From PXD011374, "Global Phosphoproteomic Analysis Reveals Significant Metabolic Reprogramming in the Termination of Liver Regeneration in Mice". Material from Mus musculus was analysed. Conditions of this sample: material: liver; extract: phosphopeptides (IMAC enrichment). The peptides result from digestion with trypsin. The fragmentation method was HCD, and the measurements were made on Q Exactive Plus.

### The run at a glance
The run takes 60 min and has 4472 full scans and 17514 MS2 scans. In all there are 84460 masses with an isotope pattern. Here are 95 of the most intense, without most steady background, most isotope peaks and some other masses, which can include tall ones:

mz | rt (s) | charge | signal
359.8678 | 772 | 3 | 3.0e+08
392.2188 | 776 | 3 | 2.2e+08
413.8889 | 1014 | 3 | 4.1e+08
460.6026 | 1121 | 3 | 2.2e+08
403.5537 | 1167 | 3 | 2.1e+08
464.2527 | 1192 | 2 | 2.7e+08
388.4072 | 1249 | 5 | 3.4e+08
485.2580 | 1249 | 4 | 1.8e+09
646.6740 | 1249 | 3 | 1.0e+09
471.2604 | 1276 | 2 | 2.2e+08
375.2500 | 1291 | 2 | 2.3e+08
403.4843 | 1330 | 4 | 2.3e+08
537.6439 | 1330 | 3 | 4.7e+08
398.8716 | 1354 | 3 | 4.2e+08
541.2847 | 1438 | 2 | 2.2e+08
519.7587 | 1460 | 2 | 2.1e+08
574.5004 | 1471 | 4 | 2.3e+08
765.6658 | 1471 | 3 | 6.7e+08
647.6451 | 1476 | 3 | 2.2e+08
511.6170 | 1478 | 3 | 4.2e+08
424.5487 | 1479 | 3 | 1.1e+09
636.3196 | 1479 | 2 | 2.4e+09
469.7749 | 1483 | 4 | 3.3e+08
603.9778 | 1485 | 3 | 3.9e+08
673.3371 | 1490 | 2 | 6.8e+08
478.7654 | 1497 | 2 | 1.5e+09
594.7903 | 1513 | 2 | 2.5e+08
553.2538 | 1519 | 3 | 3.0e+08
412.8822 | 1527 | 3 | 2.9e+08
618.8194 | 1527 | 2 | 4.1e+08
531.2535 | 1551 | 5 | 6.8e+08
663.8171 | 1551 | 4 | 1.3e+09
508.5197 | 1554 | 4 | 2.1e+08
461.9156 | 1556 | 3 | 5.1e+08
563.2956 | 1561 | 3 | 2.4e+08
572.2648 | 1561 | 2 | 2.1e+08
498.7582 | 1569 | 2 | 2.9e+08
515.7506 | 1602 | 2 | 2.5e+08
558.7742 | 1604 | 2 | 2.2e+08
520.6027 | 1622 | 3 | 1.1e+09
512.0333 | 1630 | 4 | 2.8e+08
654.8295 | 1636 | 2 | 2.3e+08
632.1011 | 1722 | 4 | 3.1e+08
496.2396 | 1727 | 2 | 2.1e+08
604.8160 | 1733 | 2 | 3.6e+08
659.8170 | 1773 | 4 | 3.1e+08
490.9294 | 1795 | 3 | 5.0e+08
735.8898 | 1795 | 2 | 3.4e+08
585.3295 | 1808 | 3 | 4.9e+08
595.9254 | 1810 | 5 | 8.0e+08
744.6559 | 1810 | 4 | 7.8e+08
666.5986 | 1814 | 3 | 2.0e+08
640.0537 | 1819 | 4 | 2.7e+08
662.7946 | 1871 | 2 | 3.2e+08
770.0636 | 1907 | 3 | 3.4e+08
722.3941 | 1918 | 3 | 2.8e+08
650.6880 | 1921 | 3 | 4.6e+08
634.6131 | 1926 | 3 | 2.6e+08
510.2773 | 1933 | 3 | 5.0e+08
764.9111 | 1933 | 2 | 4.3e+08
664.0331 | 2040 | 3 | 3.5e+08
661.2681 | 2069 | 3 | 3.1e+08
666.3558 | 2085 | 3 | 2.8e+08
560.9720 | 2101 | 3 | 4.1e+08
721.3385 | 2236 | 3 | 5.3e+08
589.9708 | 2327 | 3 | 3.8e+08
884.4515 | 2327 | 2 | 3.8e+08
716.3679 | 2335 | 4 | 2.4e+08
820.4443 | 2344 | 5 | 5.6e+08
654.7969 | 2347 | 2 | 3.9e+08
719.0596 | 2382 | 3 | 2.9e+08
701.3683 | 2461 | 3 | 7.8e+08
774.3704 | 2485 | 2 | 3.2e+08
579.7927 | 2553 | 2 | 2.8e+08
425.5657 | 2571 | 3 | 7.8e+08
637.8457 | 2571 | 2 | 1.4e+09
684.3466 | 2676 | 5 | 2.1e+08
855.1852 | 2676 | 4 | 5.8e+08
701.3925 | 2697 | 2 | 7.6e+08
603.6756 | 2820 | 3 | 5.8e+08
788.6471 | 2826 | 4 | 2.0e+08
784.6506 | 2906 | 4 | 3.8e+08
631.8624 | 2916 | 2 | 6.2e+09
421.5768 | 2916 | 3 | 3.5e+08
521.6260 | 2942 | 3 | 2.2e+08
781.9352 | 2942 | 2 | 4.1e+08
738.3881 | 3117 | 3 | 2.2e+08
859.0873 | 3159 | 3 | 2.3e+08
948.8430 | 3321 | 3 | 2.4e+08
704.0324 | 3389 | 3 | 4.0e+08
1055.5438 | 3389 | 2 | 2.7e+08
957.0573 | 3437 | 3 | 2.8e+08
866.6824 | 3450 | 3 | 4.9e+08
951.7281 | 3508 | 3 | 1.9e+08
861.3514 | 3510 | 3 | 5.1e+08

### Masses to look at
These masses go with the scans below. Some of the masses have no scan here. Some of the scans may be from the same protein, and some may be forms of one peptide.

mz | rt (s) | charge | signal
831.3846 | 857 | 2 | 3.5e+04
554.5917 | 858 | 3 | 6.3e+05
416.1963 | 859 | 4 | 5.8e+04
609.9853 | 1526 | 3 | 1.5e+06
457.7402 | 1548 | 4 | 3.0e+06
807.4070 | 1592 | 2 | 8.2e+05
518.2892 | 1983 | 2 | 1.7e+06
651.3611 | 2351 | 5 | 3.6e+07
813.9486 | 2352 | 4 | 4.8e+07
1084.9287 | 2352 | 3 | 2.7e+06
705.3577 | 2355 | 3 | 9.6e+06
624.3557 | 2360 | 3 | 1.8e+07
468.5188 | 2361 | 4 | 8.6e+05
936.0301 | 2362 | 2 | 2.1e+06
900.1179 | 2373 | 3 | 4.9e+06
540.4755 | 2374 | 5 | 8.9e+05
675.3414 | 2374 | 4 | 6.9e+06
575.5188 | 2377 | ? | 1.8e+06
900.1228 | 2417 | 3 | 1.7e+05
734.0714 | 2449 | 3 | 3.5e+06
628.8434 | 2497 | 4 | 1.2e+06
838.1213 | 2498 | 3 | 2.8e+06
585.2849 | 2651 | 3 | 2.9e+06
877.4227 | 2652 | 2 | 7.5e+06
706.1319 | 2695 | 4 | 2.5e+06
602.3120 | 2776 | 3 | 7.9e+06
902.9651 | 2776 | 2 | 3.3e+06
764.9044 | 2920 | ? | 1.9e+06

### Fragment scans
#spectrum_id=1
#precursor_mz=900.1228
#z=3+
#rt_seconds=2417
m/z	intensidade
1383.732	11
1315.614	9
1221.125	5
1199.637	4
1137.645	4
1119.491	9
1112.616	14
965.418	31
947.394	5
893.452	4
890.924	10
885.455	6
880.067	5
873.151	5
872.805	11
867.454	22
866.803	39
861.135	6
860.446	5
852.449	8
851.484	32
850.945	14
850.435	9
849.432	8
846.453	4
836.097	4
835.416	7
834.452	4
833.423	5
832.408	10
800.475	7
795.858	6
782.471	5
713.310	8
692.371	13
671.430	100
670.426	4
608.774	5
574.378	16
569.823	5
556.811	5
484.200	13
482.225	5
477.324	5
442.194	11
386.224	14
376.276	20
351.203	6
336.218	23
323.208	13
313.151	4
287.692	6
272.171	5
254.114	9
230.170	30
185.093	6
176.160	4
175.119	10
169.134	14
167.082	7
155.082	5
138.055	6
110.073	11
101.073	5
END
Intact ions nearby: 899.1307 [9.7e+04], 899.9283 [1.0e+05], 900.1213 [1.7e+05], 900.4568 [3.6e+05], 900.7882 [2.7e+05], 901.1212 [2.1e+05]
Suggested sequence: [TMT6plex]-SS[Phospho]PPATDPGPVPSSPSQEPPTK[TMT6plex]
Confidence in the match: high, 90%
Alternative assignments: [TMT6plex]-S[Phospho]SPPATDPGPVPSSPSQEPPTK[TMT6plex] (very low, 10%)
Positional isomers that this scan does not fully resolve.
Marked peaks (top candidate): 155.082 [PG internal] | 167.082 [PS-H2O internal] | 185.093 [PS internal] | 230.170 [tag ion] | 287.692 [y(3)^2] | 313.151 [PSQ internal] | 336.218 [y(4)^2] | 351.203 [PGPV internal] | 376.276 [y(1)] | 386.224 [b(2)-H3PO4] | 442.194 [PSQE internal] | 477.324 [y(2)] | 482.225 [PPATD internal] | 484.200 [b(2)] | 556.811 [y(8)^2] | 574.378 [y(3)] | 671.430 [y(4)] | 692.371 [y(11)^2] | 800.475 [y(5)] | 965.418 [b(7)] | 1112.616 [y(8)] | 1119.491 [b(9)] | 1199.637 [y(9)] | 1315.614 [b(11)] | 1383.732 [y(11)]

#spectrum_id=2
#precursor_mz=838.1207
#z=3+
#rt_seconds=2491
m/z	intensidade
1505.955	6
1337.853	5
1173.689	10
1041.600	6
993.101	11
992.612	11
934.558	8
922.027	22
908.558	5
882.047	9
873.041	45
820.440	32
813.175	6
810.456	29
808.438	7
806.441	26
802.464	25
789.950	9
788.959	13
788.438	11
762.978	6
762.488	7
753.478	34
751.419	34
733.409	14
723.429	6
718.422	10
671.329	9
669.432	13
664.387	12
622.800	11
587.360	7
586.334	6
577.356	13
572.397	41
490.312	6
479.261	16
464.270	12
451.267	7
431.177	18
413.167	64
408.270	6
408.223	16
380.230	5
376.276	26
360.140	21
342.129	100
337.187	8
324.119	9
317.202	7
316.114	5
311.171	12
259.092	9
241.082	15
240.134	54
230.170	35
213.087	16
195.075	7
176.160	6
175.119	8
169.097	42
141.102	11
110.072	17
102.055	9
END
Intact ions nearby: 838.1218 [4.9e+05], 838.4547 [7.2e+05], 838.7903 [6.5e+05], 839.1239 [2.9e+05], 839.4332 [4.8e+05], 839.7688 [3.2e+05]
Suggested sequence: [Acetyl]-SETAPAAPAAPAPVEK[TMT6plex]T[Phospho]PVK[TMT6plex]
Confidence in the match: high, 90%
Marked peaks: 102.055 [a(1)] | 141.102 [AP-CO internal] | 169.097 [AP internal] | 230.170 [tag ion] | 240.134 [APA internal] | 241.082 [b(2)-H2O] | 259.092 [b(2)] | 311.171 [APAA internal] | 337.187 [PAAP internal] | 342.129 [b(3)-H2O] | 360.140 [b(3)] | 376.276 [y(1)] | 408.223 [PAAPA internal] | 413.167 [b(4)-H2O] | 431.177 [b(4)] | 479.261 [PAAPAA internal] | 572.397 [y(3)] | 669.432 [y(8)-H3PO4^2] | 718.422 [y(8)^2] | 753.478 [y(10)-H3PO4^2] | 802.464 [y(10)^2] | 873.041 [y(13)-H3PO4^2] | 908.558 [y(14)-H3PO4^2] | 922.027 [y(13)^2] | 992.612 [y(16)-H3PO4^2] | 1041.600 [y(16)^2] | 1337.853 [y(8)-H3PO4] | 1505.955 [y(10)-H3PO4]

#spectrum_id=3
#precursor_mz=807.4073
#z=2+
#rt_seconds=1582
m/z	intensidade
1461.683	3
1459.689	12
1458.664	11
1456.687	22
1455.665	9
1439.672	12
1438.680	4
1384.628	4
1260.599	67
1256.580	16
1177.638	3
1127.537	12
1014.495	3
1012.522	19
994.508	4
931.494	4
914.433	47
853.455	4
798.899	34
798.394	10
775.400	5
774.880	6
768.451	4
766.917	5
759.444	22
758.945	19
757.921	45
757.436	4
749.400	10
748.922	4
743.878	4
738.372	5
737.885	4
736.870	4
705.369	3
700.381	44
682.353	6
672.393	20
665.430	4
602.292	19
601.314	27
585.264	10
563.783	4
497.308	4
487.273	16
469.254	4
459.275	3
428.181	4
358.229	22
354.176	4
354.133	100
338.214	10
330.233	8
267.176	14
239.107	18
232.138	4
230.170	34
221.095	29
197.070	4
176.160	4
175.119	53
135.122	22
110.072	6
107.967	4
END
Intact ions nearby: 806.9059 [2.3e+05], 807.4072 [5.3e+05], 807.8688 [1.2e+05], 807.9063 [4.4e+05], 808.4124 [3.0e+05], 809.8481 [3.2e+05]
Suggested sequence: [TMT6plex]-QENVPSQPSQDR
Confidence in the match: very high, 99%
Marked peaks: 175.119 [y(1)] | 230.170 [tag ion] | 330.233 [a(1)] | 358.229 [b(1)] | 459.275 [a(2)] | 469.254 [b(2)-H2O] | 487.273 [b(2)] | 585.264 [y(5)-NH3] | 601.314 [b(3)] | 602.292 [y(5)] | 700.381 [b(4)] | 798.394 [parent-H2O^2] | 798.899 [parent-NH3^2] | 914.433 [y(8)] | 994.508 [b(7)-H2O] | 1012.522 [b(7)] | 1127.537 [y(10)] | 1256.580 [y(11)] | 1439.672 [b(11)]

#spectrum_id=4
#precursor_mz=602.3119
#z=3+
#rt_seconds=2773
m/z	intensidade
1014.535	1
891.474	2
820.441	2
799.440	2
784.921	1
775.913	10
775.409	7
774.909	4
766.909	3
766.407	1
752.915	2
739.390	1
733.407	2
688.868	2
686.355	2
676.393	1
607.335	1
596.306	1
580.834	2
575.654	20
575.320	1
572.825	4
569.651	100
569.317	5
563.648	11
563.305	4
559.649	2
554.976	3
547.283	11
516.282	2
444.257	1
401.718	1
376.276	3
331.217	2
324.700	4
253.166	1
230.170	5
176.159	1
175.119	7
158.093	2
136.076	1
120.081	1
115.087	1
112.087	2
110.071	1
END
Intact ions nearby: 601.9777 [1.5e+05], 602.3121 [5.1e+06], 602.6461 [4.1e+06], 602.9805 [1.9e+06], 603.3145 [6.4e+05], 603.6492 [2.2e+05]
Suggested sequence: [TMT6plex]-TYS[Phospho]LGSALRPSTSR
Confidence in the match: very high, 99%
Marked peaks: 112.087 [imm R-NH3] | 136.076 [imm Y] | 158.093 [y(1)-NH3] | 175.119 [y(1)] | 230.170 [tag ion] | 331.217 [b(1)] | 444.257 [y(8)^2] | 516.282 [y(10)^2] | 547.283 [y(5)] | 563.305 [b(3)-H3PO4] | 569.651 [parent-H3PO4^3] | 572.825 [y(11)^2] | 580.834 [b(9)-H3PO4^2] | 596.306 [parent-H2O^3] | 607.335 [y(12)-H3PO4^2] | 676.393 [b(4)-H3PO4] | 686.355 [y(6)-NH3] | 688.868 [y(13)-H3PO4^2] | 733.407 [b(5)-H3PO4] | 799.440 [y(7)-NH3] | 820.441 [b(6)-H3PO4] | 891.474 [b(7)-H3PO4] | 1014.535 [y(10)-NH3]

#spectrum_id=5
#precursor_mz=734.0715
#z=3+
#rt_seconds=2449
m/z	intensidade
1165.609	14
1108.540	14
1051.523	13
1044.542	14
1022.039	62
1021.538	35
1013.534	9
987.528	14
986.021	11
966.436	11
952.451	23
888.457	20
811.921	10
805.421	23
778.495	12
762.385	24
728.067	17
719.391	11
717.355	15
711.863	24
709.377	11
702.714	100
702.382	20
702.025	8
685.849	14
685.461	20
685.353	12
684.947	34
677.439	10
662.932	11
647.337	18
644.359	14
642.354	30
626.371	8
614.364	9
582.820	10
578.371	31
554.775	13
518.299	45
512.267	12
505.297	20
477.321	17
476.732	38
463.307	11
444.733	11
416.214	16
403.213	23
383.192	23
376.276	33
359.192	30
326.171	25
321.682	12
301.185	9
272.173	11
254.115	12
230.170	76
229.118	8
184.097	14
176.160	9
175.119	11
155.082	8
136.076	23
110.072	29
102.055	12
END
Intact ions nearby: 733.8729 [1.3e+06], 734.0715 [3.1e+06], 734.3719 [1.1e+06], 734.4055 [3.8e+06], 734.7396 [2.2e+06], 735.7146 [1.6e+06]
Suggested sequence: [TMT6plex]-GEFK[TMT6plex]DEEETVTTK[TMT6plex]
Confidence in the match: very high, 99%
Marked peaks: 102.055 [imm E] | 230.170 [tag ion] | 376.276 [y(1)] | 477.321 [y(2)] | 518.299 [b(5)^2] | 578.371 [y(3)] | 582.820 [b(6)^2] | 647.337 [b(7)^2] | 677.439 [y(4)] | 711.863 [b(8)^2] | 728.067 [parent-H2O^3] | 762.385 [b(9)^2] | 778.495 [y(5)] | 811.921 [b(10)^2] | 1165.609 [y(8)]

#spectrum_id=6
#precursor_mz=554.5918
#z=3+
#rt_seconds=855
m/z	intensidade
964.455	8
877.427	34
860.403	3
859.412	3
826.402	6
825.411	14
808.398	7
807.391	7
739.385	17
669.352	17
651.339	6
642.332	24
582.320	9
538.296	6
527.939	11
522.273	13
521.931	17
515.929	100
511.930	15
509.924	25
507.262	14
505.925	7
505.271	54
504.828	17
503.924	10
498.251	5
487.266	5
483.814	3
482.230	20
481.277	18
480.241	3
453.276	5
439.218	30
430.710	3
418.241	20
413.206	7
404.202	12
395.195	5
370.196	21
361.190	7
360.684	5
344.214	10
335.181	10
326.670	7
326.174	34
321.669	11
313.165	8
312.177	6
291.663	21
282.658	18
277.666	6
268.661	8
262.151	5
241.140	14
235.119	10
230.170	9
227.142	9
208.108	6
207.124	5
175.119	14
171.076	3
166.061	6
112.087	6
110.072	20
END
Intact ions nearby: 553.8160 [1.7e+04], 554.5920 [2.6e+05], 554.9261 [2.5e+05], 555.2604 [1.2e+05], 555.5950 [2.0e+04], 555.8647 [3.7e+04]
Suggested sequence: [TMT6plex]-NHTSSS[Phospho]PHSGVSR
Confidence in the match: high, 95%
Marked peaks: 110.072 [imm H] | 112.087 [imm R-NH3] | 175.119 [y(1)] | 207.124 [PH-CO internal] | 230.170 [tag ion] | 235.119 [PH internal] | 241.140 [b(2)^2] | 262.151 [y(2)] | 282.658 [b(3)-H2O^2] | 291.663 [b(3)^2] | 321.669 [y(6)^2] | 326.174 [b(4)-H2O^2] | 326.670 [b(4)-NH3^2] | 335.181 [b(4)^2] | 344.214 [b(1)] | 361.190 [y(7)-H2O^2] | 370.196 [y(7)^2] | 413.206 [b(6)-H3PO4^2] | 418.241 [y(4)] | 453.276 [a(2)] | 481.277 [b(2)] | 487.266 [y(5)-H2O] | 505.271 [y(5)] | 521.931 [parent-H3PO4^3] | 582.320 [b(3)] | 642.332 [y(6)] | 651.339 [b(4)-H2O] | 669.352 [b(4)] | 739.385 [y(7)] | 825.411 [b(6)-H3PO4]

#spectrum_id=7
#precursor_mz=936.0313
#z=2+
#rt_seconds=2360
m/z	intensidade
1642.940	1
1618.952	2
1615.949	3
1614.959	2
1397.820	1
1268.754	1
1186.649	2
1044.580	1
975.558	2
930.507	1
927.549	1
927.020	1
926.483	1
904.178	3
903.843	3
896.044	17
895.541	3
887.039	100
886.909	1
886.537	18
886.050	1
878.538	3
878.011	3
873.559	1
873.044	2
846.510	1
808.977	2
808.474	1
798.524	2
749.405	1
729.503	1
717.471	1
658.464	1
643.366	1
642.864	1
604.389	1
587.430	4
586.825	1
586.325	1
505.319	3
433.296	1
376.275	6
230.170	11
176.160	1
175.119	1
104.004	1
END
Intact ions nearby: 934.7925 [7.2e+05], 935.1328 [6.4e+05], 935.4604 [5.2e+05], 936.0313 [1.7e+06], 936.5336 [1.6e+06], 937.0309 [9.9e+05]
Suggested sequence: [TMT6plex]-K[TMT6plex]AAS[Phospho]EELVEK[TMT6plex]
Confidence in the match: very high, 99%
Marked peaks: 230.170 [tag ion] | 376.275 [y(1)] | 505.319 [y(2)] | 587.430 [b(1)] | 604.389 [y(3)] | 658.464 [b(2)] | 717.471 [y(4)] | 729.503 [b(3)] | 798.524 [b(4)-H3PO4] | 846.510 [y(5)] | 887.039 [parent-H3PO4^2] | 927.020 [parent-H2O^2] | 975.558 [y(6)] | 1044.580 [y(7)-H3PO4] | 1186.649 [y(9)-H3PO4] | 1268.754 [b(8)-H3PO4] | 1397.820 [b(9)-H3PO4]

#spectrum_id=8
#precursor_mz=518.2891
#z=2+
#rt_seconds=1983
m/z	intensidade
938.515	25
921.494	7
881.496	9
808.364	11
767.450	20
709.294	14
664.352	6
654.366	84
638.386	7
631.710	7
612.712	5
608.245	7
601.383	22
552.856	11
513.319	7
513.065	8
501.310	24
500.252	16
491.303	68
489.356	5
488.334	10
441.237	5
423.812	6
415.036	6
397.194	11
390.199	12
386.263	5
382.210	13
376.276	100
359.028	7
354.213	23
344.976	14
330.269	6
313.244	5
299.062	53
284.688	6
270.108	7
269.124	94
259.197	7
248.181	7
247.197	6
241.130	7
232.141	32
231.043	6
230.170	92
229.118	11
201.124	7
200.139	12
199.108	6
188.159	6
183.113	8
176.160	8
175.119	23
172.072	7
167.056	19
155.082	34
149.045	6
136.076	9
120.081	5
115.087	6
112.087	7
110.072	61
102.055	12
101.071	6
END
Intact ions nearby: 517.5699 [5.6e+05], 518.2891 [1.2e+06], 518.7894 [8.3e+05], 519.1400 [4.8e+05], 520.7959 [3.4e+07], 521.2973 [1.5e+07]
Suggested sequence: unidentified

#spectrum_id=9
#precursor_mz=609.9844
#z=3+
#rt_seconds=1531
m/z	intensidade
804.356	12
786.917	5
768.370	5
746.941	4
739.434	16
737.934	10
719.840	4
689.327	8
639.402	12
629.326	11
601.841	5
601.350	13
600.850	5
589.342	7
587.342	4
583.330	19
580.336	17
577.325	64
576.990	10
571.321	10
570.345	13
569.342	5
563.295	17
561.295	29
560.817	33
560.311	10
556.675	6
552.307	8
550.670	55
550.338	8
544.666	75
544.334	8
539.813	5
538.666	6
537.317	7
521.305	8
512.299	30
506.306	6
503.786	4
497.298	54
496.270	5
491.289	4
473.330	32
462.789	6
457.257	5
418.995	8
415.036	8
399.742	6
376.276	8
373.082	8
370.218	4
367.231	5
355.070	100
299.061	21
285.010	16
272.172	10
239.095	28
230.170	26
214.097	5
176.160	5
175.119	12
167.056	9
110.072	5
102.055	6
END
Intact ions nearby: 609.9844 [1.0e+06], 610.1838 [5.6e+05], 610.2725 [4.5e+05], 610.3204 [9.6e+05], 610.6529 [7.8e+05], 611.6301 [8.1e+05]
Suggested sequence: [TMT6plex]-HEAK[TMT6plex]S[Phospho]PS[Phospho]PK[TMT6plex]
Confidence in the match: very high, 99%
Marked peaks: 102.055 [imm E] | 110.072 [imm H] | 230.170 [tag ion] | 367.231 [b(1)] | 376.276 [y(1)] | 462.789 [b(4)^2] | 473.330 [y(2)] | 496.270 [b(2)] | 497.298 [b(5)-H3PO4^2] | 577.325 [parent-H3PO4^3] | 629.326 [b(7)-H3PO4^2] | 639.402 [y(4)-H3PO4]

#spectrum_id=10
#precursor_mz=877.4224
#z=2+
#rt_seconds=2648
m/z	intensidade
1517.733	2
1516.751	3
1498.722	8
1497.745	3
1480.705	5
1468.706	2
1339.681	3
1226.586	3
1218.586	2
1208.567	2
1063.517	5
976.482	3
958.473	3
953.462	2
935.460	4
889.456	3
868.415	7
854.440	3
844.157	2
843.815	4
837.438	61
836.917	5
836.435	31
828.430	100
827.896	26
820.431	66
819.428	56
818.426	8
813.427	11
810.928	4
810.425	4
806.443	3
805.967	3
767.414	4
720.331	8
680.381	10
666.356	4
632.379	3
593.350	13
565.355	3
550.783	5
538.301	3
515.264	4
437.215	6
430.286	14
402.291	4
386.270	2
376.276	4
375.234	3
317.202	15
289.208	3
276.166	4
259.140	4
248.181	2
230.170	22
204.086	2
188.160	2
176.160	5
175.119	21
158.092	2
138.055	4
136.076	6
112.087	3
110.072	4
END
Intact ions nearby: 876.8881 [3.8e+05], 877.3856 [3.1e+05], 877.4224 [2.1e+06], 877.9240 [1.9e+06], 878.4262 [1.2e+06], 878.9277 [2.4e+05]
Suggested sequence: [TMT6plex]-SLYSSS[Phospho]PGGAYVTR
Confidence in the match: very high, 99%
Marked peaks: 112.087 [imm R-NH3] | 136.076 [imm Y] | 158.092 [y(1)-NH3] | 175.119 [y(1)] | 230.170 [tag ion] | 259.140 [y(2)-NH3] | 276.166 [y(2)] | 289.208 [a(1)] | 317.202 [b(1)] | 375.234 [y(3)] | 402.291 [a(2)] | 430.286 [b(2)] | 538.301 [y(4)] | 565.355 [a(3)] | 593.350 [b(3)] | 666.356 [y(6)] | 680.381 [b(4)] | 767.414 [b(5)] | 820.431 [y(8)] | 828.430 [parent-H3PO4^2] | 836.435 [b(6)-H3PO4] | 868.415 [parent-H2O^2] | 889.456 [y(9)-H3PO4] | 976.482 [y(10)-H3PO4] | 1063.517 [y(11)-H3PO4] | 1226.586 [y(12)-H3PO4]

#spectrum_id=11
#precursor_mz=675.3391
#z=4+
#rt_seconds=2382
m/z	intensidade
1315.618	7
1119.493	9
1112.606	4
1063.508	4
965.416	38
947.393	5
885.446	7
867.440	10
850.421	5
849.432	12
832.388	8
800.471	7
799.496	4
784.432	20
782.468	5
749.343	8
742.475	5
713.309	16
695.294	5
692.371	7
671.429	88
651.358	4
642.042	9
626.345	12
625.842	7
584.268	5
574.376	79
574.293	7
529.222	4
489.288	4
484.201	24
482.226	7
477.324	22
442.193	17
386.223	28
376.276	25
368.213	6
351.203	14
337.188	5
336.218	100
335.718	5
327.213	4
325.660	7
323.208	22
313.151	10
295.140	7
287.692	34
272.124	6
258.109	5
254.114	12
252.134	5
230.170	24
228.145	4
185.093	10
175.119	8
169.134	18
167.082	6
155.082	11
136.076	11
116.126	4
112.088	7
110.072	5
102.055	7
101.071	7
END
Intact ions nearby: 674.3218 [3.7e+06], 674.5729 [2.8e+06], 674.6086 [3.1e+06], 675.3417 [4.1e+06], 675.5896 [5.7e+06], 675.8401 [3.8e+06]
The same neutral mass as scan 1, at another charge. Recurring here: that scan's y(2), y(3), y(3)^2, y(4), y(4)^2, y(5), y(8) and y(11)^2.
Suggested sequence: [TMT6plex]-SS[Phospho]PPATDPGPVPSSPSQEPPTK[TMT6plex]
Confidence in the match: high, 85%
Alternative assignments: [TMT6plex]-S[Phospho]SPPATDPGPVPSSPSQEPPTK[TMT6plex] (very low, 10%)
Positional isomers that this scan does not fully resolve.
Marked peaks (top candidate): 101.071 [imm Q] | 102.055 [imm E] | 155.082 [PG internal] | 167.082 [PS-H2O internal] | 185.093 [PS internal] | 230.170 [tag ion] | 252.134 [PGP internal] | 254.114 [PSS-H2O internal] | 258.109 [QE internal] | 272.124 [PSS internal] | 287.692 [y(3)^2] | 295.140 [PSQ-H2O internal] | 313.151 [PSQ internal] | 327.213 [y(4)-H2O^2] | 336.218 [y(4)^2] | 351.203 [PGPV internal] | 376.276 [y(1)] | 386.223 [b(2)-H3PO4] | 442.193 [PSQE internal] | 477.324 [y(2)] | 482.226 [PPATD internal] | 484.201 [b(2)] | 574.376 [y(3)] | 584.268 [PSSPSQ internal] | 671.429 [y(4)] | 692.371 [y(11)^2] | 749.343 [b(5)] | 782.468 [y(5)-H2O] | 800.471 [y(5)] | 832.388 [b(6)-H2O] | 867.440 [b(7)-H3PO4] | 965.416 [b(7)] | 1112.606 [y(8)] | 1119.493 [b(9)] | 1315.618 [b(11)]

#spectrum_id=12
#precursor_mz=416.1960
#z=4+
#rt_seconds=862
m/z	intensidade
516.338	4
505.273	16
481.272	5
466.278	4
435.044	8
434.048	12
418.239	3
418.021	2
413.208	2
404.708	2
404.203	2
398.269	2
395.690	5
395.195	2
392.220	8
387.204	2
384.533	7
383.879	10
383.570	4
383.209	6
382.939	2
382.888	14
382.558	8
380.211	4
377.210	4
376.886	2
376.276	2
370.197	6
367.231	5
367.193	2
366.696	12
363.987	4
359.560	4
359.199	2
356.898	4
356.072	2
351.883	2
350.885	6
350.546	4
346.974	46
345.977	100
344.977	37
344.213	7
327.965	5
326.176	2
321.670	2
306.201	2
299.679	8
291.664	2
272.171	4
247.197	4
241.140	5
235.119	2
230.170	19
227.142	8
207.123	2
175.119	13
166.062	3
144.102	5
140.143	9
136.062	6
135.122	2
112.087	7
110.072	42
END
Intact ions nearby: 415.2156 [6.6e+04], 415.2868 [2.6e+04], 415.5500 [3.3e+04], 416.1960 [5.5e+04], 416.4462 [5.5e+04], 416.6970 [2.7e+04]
The same neutral mass as scan 6, at another charge and at about the same time. Shared peaks include scan 6's b(2), b(2)^2, b(3)^2, y(1), y(4), y(5), y(6)^2 and y(7)^2.
Suggested sequence: [TMT6plex]-NHTSSS[Phospho]PHSGVSR
Confidence in the match: high, 85%
Alternative assignments: [TMT6plex]-NHTS[Phospho]SSPHSGVSR (very low, 10%)
Positional isomers that this scan does not fully resolve.
Marked peaks (top candidate): 110.072 [imm H] | 112.087 [imm R-NH3] | 175.119 [y(1)] | 230.170 [tag ion] | 241.140 [b(2)^2] | 291.664 [b(3)^2] | 321.670 [y(6)^2] | 326.176 [b(4)-H2O^2] | 344.213 [b(1)] | 370.197 [y(7)^2] | 404.708 [y(8)-H3PO4^2] | 413.208 [b(6)-H3PO4^2] | 418.239 [y(4)] | 481.272 [b(2)] | 505.273 [y(5)]

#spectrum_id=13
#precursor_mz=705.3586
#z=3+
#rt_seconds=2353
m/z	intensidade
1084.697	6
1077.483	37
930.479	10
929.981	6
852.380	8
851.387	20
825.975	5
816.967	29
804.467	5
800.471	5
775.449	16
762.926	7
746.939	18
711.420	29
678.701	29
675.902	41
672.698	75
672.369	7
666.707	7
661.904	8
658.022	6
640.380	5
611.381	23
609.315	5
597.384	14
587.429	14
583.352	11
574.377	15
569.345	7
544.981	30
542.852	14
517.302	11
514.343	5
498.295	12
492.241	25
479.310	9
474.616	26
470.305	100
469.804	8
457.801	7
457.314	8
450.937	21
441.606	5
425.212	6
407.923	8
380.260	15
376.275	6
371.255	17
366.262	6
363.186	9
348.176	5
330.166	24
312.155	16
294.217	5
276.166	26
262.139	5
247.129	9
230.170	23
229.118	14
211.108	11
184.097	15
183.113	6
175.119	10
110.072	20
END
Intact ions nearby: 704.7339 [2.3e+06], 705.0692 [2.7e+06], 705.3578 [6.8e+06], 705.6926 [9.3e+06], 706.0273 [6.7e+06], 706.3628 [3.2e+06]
Suggested sequence: [TMT6plex]-AK[TMT6plex]TPT[Phospho]PEPFDSETR
Confidence in the match: moderate, 70%
Alternative assignments: [TMT6plex]-AK[TMT6plex]T[Phospho]PTPEPFDSETR (very low, 10%); [TMT6plex]-K[TMT6plex]ATPT[Phospho]PEPFDSETR (very low, 5%)
Marked peaks (top candidate): 175.119 [y(1)] | 230.170 [tag ion] | 276.166 [y(2)] | 371.255 [b(3)-H2O^2] | 380.260 [b(3)^2] | 470.305 [b(5)-H3PO4^2] | 492.241 [y(4)] | 583.352 [b(7)-H3PO4^2] | 672.698 [parent-H3PO4^3] | 762.926 [b(10)-H3PO4^2] | 851.387 [y(7)] | 1077.483 [y(9)]

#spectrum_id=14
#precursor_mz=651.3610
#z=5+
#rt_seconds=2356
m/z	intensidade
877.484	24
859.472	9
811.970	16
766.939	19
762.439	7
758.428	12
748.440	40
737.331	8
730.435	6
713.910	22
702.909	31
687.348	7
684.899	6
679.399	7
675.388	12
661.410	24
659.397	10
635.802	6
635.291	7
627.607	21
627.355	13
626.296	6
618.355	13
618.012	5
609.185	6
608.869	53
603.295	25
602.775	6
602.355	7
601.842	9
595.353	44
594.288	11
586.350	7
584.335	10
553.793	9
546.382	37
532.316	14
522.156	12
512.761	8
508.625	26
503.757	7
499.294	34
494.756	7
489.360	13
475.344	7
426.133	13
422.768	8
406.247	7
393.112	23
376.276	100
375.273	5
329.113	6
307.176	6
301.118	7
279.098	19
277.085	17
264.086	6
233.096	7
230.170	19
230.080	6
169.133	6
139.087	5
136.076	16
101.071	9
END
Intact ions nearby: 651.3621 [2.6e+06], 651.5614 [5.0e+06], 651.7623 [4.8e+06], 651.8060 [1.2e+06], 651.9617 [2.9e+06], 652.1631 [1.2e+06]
Suggested sequence: [TMT6plex]-EQK[TMT6plex]PFTPAS[Phospho]PVQSTPSK[TMT6plex]PSDK[TMT6plex]
Confidence in the match: high, 90%
Alternative assignments: [TMT6plex]-EQK[TMT6plex]PFT[Phospho]PASPVQSTPSK[TMT6plex]PSDK[TMT6plex] (very low, 10%)
Positional isomers that this scan does not fully resolve.
Marked peaks (top candidate): 101.071 [imm Q] | 230.170 [tag ion] | 376.276 [y(1)] | 406.247 [y(7)^3] | 422.768 [b(3)^2] | 586.350 [b(6)-H2O^2] | 595.353 [b(6)^2] | 608.869 [y(7)^2] | 659.397 [y(8)^2] | 675.388 [y(4)] | 679.399 [b(8)^2] | 702.909 [y(9)^2] | 713.910 [b(9)-H3PO4^2] | 758.428 [y(10)-NH3^2] | 762.439 [b(10)-H3PO4^2] | 766.939 [y(10)^2] | 811.970 [b(11)-H3PO4^2]

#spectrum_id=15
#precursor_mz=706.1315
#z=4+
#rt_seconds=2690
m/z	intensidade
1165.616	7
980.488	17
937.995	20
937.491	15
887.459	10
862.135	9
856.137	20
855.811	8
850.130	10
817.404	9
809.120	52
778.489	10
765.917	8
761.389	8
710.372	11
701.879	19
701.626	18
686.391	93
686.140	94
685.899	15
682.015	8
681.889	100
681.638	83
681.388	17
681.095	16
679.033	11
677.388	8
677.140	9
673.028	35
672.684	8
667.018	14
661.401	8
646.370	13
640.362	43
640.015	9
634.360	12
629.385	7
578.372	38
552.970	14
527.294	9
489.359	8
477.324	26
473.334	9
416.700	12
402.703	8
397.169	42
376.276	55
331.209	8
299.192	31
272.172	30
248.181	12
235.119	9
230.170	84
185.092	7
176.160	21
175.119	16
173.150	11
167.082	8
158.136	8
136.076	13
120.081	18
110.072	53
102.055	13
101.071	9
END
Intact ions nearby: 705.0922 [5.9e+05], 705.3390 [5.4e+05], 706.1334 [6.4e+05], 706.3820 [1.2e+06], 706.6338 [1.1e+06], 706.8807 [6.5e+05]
Relative to scan 5, this peptide measures about 621.30 Da heavier. Recurring here: scan 5's y(1), y(2), y(3), y(5) and y(8).
Suggested sequence: [TMT6plex]-S[Phospho]PK[TMT6plex]GEFK[TMT6plex]DEEETVTTK[TMT6plex]
Confidence in the match: high, 90%
Marked peaks: 102.055 [imm E] | 120.081 [imm F] | 230.170 [tag ion] | 376.276 [y(1)] | 397.169 [b(1)] | 477.324 [y(2)] | 552.970 [b(8)^3] | 578.372 [y(3)] | 681.638 [parent-H3PO4^4] | 681.889 [parent-H3PO4^4 13C] | 682.015 [b(11)^3] | 701.626 [parent-H2O^4] | 701.879 [parent-NH3^4] | 778.489 [y(5)] | 809.120 [y(15)^3] | 1165.616 [y(8)]

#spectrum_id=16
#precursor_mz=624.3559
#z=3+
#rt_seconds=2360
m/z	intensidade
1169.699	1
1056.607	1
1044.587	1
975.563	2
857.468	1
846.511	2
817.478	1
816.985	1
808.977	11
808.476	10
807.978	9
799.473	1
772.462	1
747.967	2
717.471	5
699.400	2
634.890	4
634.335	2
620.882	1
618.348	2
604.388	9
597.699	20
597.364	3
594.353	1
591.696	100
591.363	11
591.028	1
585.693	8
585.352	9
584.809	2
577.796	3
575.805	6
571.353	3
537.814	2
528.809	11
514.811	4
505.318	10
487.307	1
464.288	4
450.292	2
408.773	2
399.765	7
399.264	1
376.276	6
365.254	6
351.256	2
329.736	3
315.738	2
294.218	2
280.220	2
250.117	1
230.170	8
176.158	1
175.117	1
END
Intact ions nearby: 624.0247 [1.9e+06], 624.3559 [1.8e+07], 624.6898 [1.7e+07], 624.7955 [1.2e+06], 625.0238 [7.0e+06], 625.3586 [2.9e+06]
Same neutral mass as scan 7, in a different charge state and at about the same time. Shared peaks include that scan's y(1), y(2), y(3), y(4), y(5) and y(6).
Suggested sequence: [TMT6plex]-K[TMT6plex]AAS[Phospho]EELVEK[TMT6plex]
Confidence in the match: very high, 99%
Marked peaks: 230.170 [tag ion] | 294.218 [b(1)^2] | 329.736 [b(2)^2] | 365.254 [b(3)^2] | 376.276 [y(1)] | 399.765 [b(4)-H3PO4^2] | 464.288 [b(5)-H3PO4^2] | 487.307 [y(2)-H2O] | 505.318 [y(2)] | 528.809 [b(6)-H3PO4^2] | 577.796 [b(6)^2] | 585.352 [b(7)-H3PO4^2] | 591.696 [parent-H3PO4^3] | 604.388 [y(3)] | 618.348 [parent-H2O^3] | 634.335 [b(7)^2] | 634.890 [b(8)-H3PO4^2] | 699.400 [b(9)-H3PO4^2] | 717.471 [y(4)] | 846.511 [y(5)] | 975.563 [y(6)] | 1044.587 [y(7)-H3PO4] | 1056.607 [b(6)-H3PO4] | 1169.699 [b(7)-H3PO4]

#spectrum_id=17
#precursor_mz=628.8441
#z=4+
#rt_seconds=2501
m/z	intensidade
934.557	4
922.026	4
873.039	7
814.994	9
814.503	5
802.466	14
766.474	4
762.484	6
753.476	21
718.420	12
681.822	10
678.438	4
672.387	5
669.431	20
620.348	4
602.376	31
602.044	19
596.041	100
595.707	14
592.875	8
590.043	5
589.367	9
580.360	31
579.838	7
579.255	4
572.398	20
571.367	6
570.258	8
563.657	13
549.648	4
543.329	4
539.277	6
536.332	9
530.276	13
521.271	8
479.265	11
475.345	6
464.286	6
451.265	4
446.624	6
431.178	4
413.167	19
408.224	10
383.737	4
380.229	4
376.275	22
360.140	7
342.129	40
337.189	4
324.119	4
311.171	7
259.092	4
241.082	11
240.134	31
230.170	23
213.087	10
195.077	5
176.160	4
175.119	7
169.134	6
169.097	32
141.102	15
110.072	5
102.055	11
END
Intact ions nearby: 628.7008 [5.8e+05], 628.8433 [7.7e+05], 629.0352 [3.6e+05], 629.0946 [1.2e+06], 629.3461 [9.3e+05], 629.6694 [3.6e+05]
Same neutral mass as scan 2, in a different charge state and at about the same time. The peaks in common include scan 2's b(2), b(3), b(4), y(1), y(3), y(8)^2, y(10)^2 and y(13)^2.
Suggested sequence: [Acetyl]-SETAPAAPAAPAPVEK[TMT6plex]T[Phospho]PVK[TMT6plex]
Confidence in the match: very high, 99%
Marked peaks: 102.055 [a(1)] | 230.170 [tag ion] | 240.134 [APA internal] | 241.082 [b(2)-H2O] | 259.092 [b(2)] | 311.171 [APAA internal] | 337.189 [PAAP internal] | 342.129 [b(3)-H2O] | 360.140 [b(3)] | 376.275 [y(1)] | 408.224 [PAAPA internal] | 413.167 [b(4)-H2O] | 431.178 [b(4)] | 475.345 [y(2)] | 479.265 [PAAPAA internal] | 571.367 [y(6)-H3PO4^2] | 572.398 [y(3)] | 669.431 [y(8)-H3PO4^2] | 718.420 [y(8)^2] | 753.476 [y(10)-H3PO4^2] | 802.466 [y(10)^2] | 873.039 [y(13)-H3PO4^2] | 922.026 [y(13)^2]

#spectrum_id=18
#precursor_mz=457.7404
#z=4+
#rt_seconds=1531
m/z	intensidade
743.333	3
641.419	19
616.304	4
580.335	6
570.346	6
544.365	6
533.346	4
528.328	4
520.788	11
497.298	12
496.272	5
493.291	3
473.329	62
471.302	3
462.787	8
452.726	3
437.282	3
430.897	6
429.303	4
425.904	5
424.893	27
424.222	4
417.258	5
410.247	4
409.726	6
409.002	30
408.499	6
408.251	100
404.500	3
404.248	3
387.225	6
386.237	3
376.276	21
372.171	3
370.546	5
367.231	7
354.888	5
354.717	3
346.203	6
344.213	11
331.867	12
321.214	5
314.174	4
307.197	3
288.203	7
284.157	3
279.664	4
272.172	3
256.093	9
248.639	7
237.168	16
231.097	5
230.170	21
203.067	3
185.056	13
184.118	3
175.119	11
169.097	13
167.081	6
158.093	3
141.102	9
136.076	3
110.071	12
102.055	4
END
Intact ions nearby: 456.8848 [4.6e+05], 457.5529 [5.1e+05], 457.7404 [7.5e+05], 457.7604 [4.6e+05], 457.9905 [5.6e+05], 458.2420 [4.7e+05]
Same neutral mass as scan 9, in a different charge state and at about the same time. The peaks in common include that scan's b(1), b(2), b(4)^2, y(1) and y(2).
Suggested sequence: [TMT6plex]-HEAK[TMT6plex]S[Phospho]PS[Phospho]PK[TMT6plex]
Confidence in the match: very high, 99%
Marked peaks: 102.055 [imm E] | 110.071 [imm H] | 184.118 [b(1)^2] | 230.170 [tag ion] | 237.168 [y(2)^2] | 248.639 [b(2)^2] | 284.157 [b(3)^2] | 367.231 [b(1)] | 376.276 [y(1)] | 462.787 [b(4)^2] | 473.329 [y(2)] | 496.272 [b(2)] | 497.298 [b(5)-H3PO4^2]

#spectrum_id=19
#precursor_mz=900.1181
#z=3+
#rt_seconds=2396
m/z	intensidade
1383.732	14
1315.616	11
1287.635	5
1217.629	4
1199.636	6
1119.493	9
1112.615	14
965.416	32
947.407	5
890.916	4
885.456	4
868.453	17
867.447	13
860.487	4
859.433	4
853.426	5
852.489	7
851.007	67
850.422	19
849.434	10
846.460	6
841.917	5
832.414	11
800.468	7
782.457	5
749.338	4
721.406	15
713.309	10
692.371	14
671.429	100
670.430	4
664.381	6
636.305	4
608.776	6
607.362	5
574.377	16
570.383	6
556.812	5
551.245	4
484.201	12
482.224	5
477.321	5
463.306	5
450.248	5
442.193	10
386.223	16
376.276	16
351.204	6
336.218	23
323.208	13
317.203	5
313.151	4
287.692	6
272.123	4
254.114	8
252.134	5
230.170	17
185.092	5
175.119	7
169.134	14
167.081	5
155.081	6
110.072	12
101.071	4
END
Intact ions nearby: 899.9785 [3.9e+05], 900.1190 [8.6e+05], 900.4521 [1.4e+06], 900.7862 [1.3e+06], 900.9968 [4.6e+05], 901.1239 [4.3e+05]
The same neutral mass as scan 11, at another charge and at about the same time. Recurring here: scan 11's y(2), y(3), y(3)^2, y(4), y(4)^2, y(5), y(8) and y(11)^2.
Suggested sequence: [TMT6plex]-SS[Phospho]PPATDPGPVPSSPSQEPPTK[TMT6plex]
Confidence in the match: very high, 98%
Marked peaks: 101.071 [imm Q] | 155.081 [PG internal] | 167.081 [PS-H2O internal] | 185.092 [PS internal] | 230.170 [tag ion] | 252.134 [PGP internal] | 254.114 [PSS-H2O internal] | 272.123 [PSS internal] | 287.692 [y(3)^2] | 313.151 [PSQ internal] | 317.203 [b(1)] | 336.218 [y(4)^2] | 351.204 [PGPV internal] | 376.276 [y(1)] | 386.223 [b(2)-H3PO4] | 442.193 [PSQE internal] | 477.321 [y(2)] | 482.224 [PPATD internal] | 484.201 [b(2)] | 556.812 [y(8)^2] | 574.377 [y(3)] | 671.429 [y(4)] | 692.371 [y(11)^2] | 749.338 [b(5)] | 782.457 [y(5)-H2O] | 800.468 [y(5)] | 947.407 [b(7)-H2O] | 965.416 [b(7)] | 1112.615 [y(8)] | 1119.493 [b(9)] | 1199.636 [y(9)] | 1217.629 [b(11)-H3PO4] | 1315.616 [b(11)] | 1383.732 [y(11)]

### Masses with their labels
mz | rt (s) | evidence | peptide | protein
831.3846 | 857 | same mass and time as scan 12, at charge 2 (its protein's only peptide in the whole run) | [TMT6plex]-NHTSSS[Phospho]PHSGVSR (site uncertain) | Map3k3 (rests on one peptide)
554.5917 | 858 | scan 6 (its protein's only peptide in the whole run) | [TMT6plex]-NHTSSS[Phospho]PHSGVSR | Map3k3 (rests on one peptide)
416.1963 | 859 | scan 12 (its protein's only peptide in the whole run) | [TMT6plex]-NHTSSS[Phospho]PHSGVSR (site uncertain) | Map3k3 (rests on one peptide)
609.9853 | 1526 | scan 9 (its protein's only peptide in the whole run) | [TMT6plex]-HEAK[TMT6plex]S[Phospho]PS[Phospho]PK[TMT6plex] | Ogfr (rests on one peptide)
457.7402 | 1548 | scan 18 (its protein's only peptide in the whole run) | [TMT6plex]-HEAK[TMT6plex]S[Phospho]PS[Phospho]PK[TMT6plex] | Ogfr (rests on one peptide)
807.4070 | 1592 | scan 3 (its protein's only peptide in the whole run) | [TMT6plex]-QENVPSQPSQDR | Smcr8 (rests on one peptide)
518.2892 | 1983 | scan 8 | unassigned | -
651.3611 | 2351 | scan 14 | [TMT6plex]-EQK[TMT6plex]PFTPAS[Phospho]PVQSTPSK[TMT6plex]PSDK[TMT6plex] (site uncertain) | Cast
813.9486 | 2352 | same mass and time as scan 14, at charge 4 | [TMT6plex]-EQK[TMT6plex]PFTPAS[Phospho]PVQSTPSK[TMT6plex]PSDK[TMT6plex] (site uncertain) | Cast
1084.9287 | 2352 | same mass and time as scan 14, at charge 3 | [TMT6plex]-EQK[TMT6plex]PFTPAS[Phospho]PVQSTPSK[TMT6plex]PSDK[TMT6plex] (site uncertain) | Cast
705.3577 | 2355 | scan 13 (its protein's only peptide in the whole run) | [TMT6plex]-AK[TMT6plex]TPT[Phospho]PEPFDSETR (uncertain) | Nrbp2, if the peptide is right (rests on one peptide)
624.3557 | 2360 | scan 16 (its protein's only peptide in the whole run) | [TMT6plex]-K[TMT6plex]AAS[Phospho]EELVEK[TMT6plex] | Fgd6 (rests on one peptide)
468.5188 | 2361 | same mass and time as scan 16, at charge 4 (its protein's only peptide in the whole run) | [TMT6plex]-K[TMT6plex]AAS[Phospho]EELVEK[TMT6plex] | Fgd6 (rests on one peptide)
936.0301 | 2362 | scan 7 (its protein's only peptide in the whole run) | [TMT6plex]-K[TMT6plex]AAS[Phospho]EELVEK[TMT6plex] | Fgd6 (rests on one peptide)
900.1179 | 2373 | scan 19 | [TMT6plex]-SS[Phospho]PPATDPGPVPSSPSQEPPTK[TMT6plex] | Ubxn1
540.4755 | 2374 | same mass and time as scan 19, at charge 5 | [TMT6plex]-SS[Phospho]PPATDPGPVPSSPSQEPPTK[TMT6plex] | Ubxn1
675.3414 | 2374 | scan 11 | [TMT6plex]-SS[Phospho]PPATDPGPVPSSPSQEPPTK[TMT6plex] (site uncertain) | Ubxn1
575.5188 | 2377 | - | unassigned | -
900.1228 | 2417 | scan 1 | [TMT6plex]-SS[Phospho]PPATDPGPVPSSPSQEPPTK[TMT6plex] (site uncertain) | Ubxn1
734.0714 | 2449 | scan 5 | [TMT6plex]-GEFK[TMT6plex]DEEETVTTK[TMT6plex] | Clint1
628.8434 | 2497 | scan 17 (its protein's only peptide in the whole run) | [Acetyl]-SETAPAAPAAPAPVEK[TMT6plex]T[Phospho]PVK[TMT6plex] | H1-3 (rests on one peptide)
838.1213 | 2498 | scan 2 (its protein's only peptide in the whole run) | [Acetyl]-SETAPAAPAAPAPVEK[TMT6plex]T[Phospho]PVK[TMT6plex] | H1-3 (rests on one peptide)
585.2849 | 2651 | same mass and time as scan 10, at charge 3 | [TMT6plex]-SLYSSS[Phospho]PGGAYVTR | Vim
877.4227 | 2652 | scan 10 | [TMT6plex]-SLYSSS[Phospho]PGGAYVTR | Vim
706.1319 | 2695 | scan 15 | [TMT6plex]-S[Phospho]PK[TMT6plex]GEFK[TMT6plex]DEEETVTTK[TMT6plex] | Clint1
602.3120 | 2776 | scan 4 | [TMT6plex]-TYS[Phospho]LGSALRPSTSR | Vim
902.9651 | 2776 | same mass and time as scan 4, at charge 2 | [TMT6plex]-TYS[Phospho]LGSALRPSTSR | Vim
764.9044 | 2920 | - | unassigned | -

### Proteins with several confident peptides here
- Scans 4 and 10: 2 peptides of Vimentin (Vim, P20152). These scans cover residues 37-64 of its 466 residues.
- Scans 5 and 15: 2 peptides of Clathrin interactor 1 (Clint1, Q99KN9). These scans cover residues 253-268 of its 631 residues.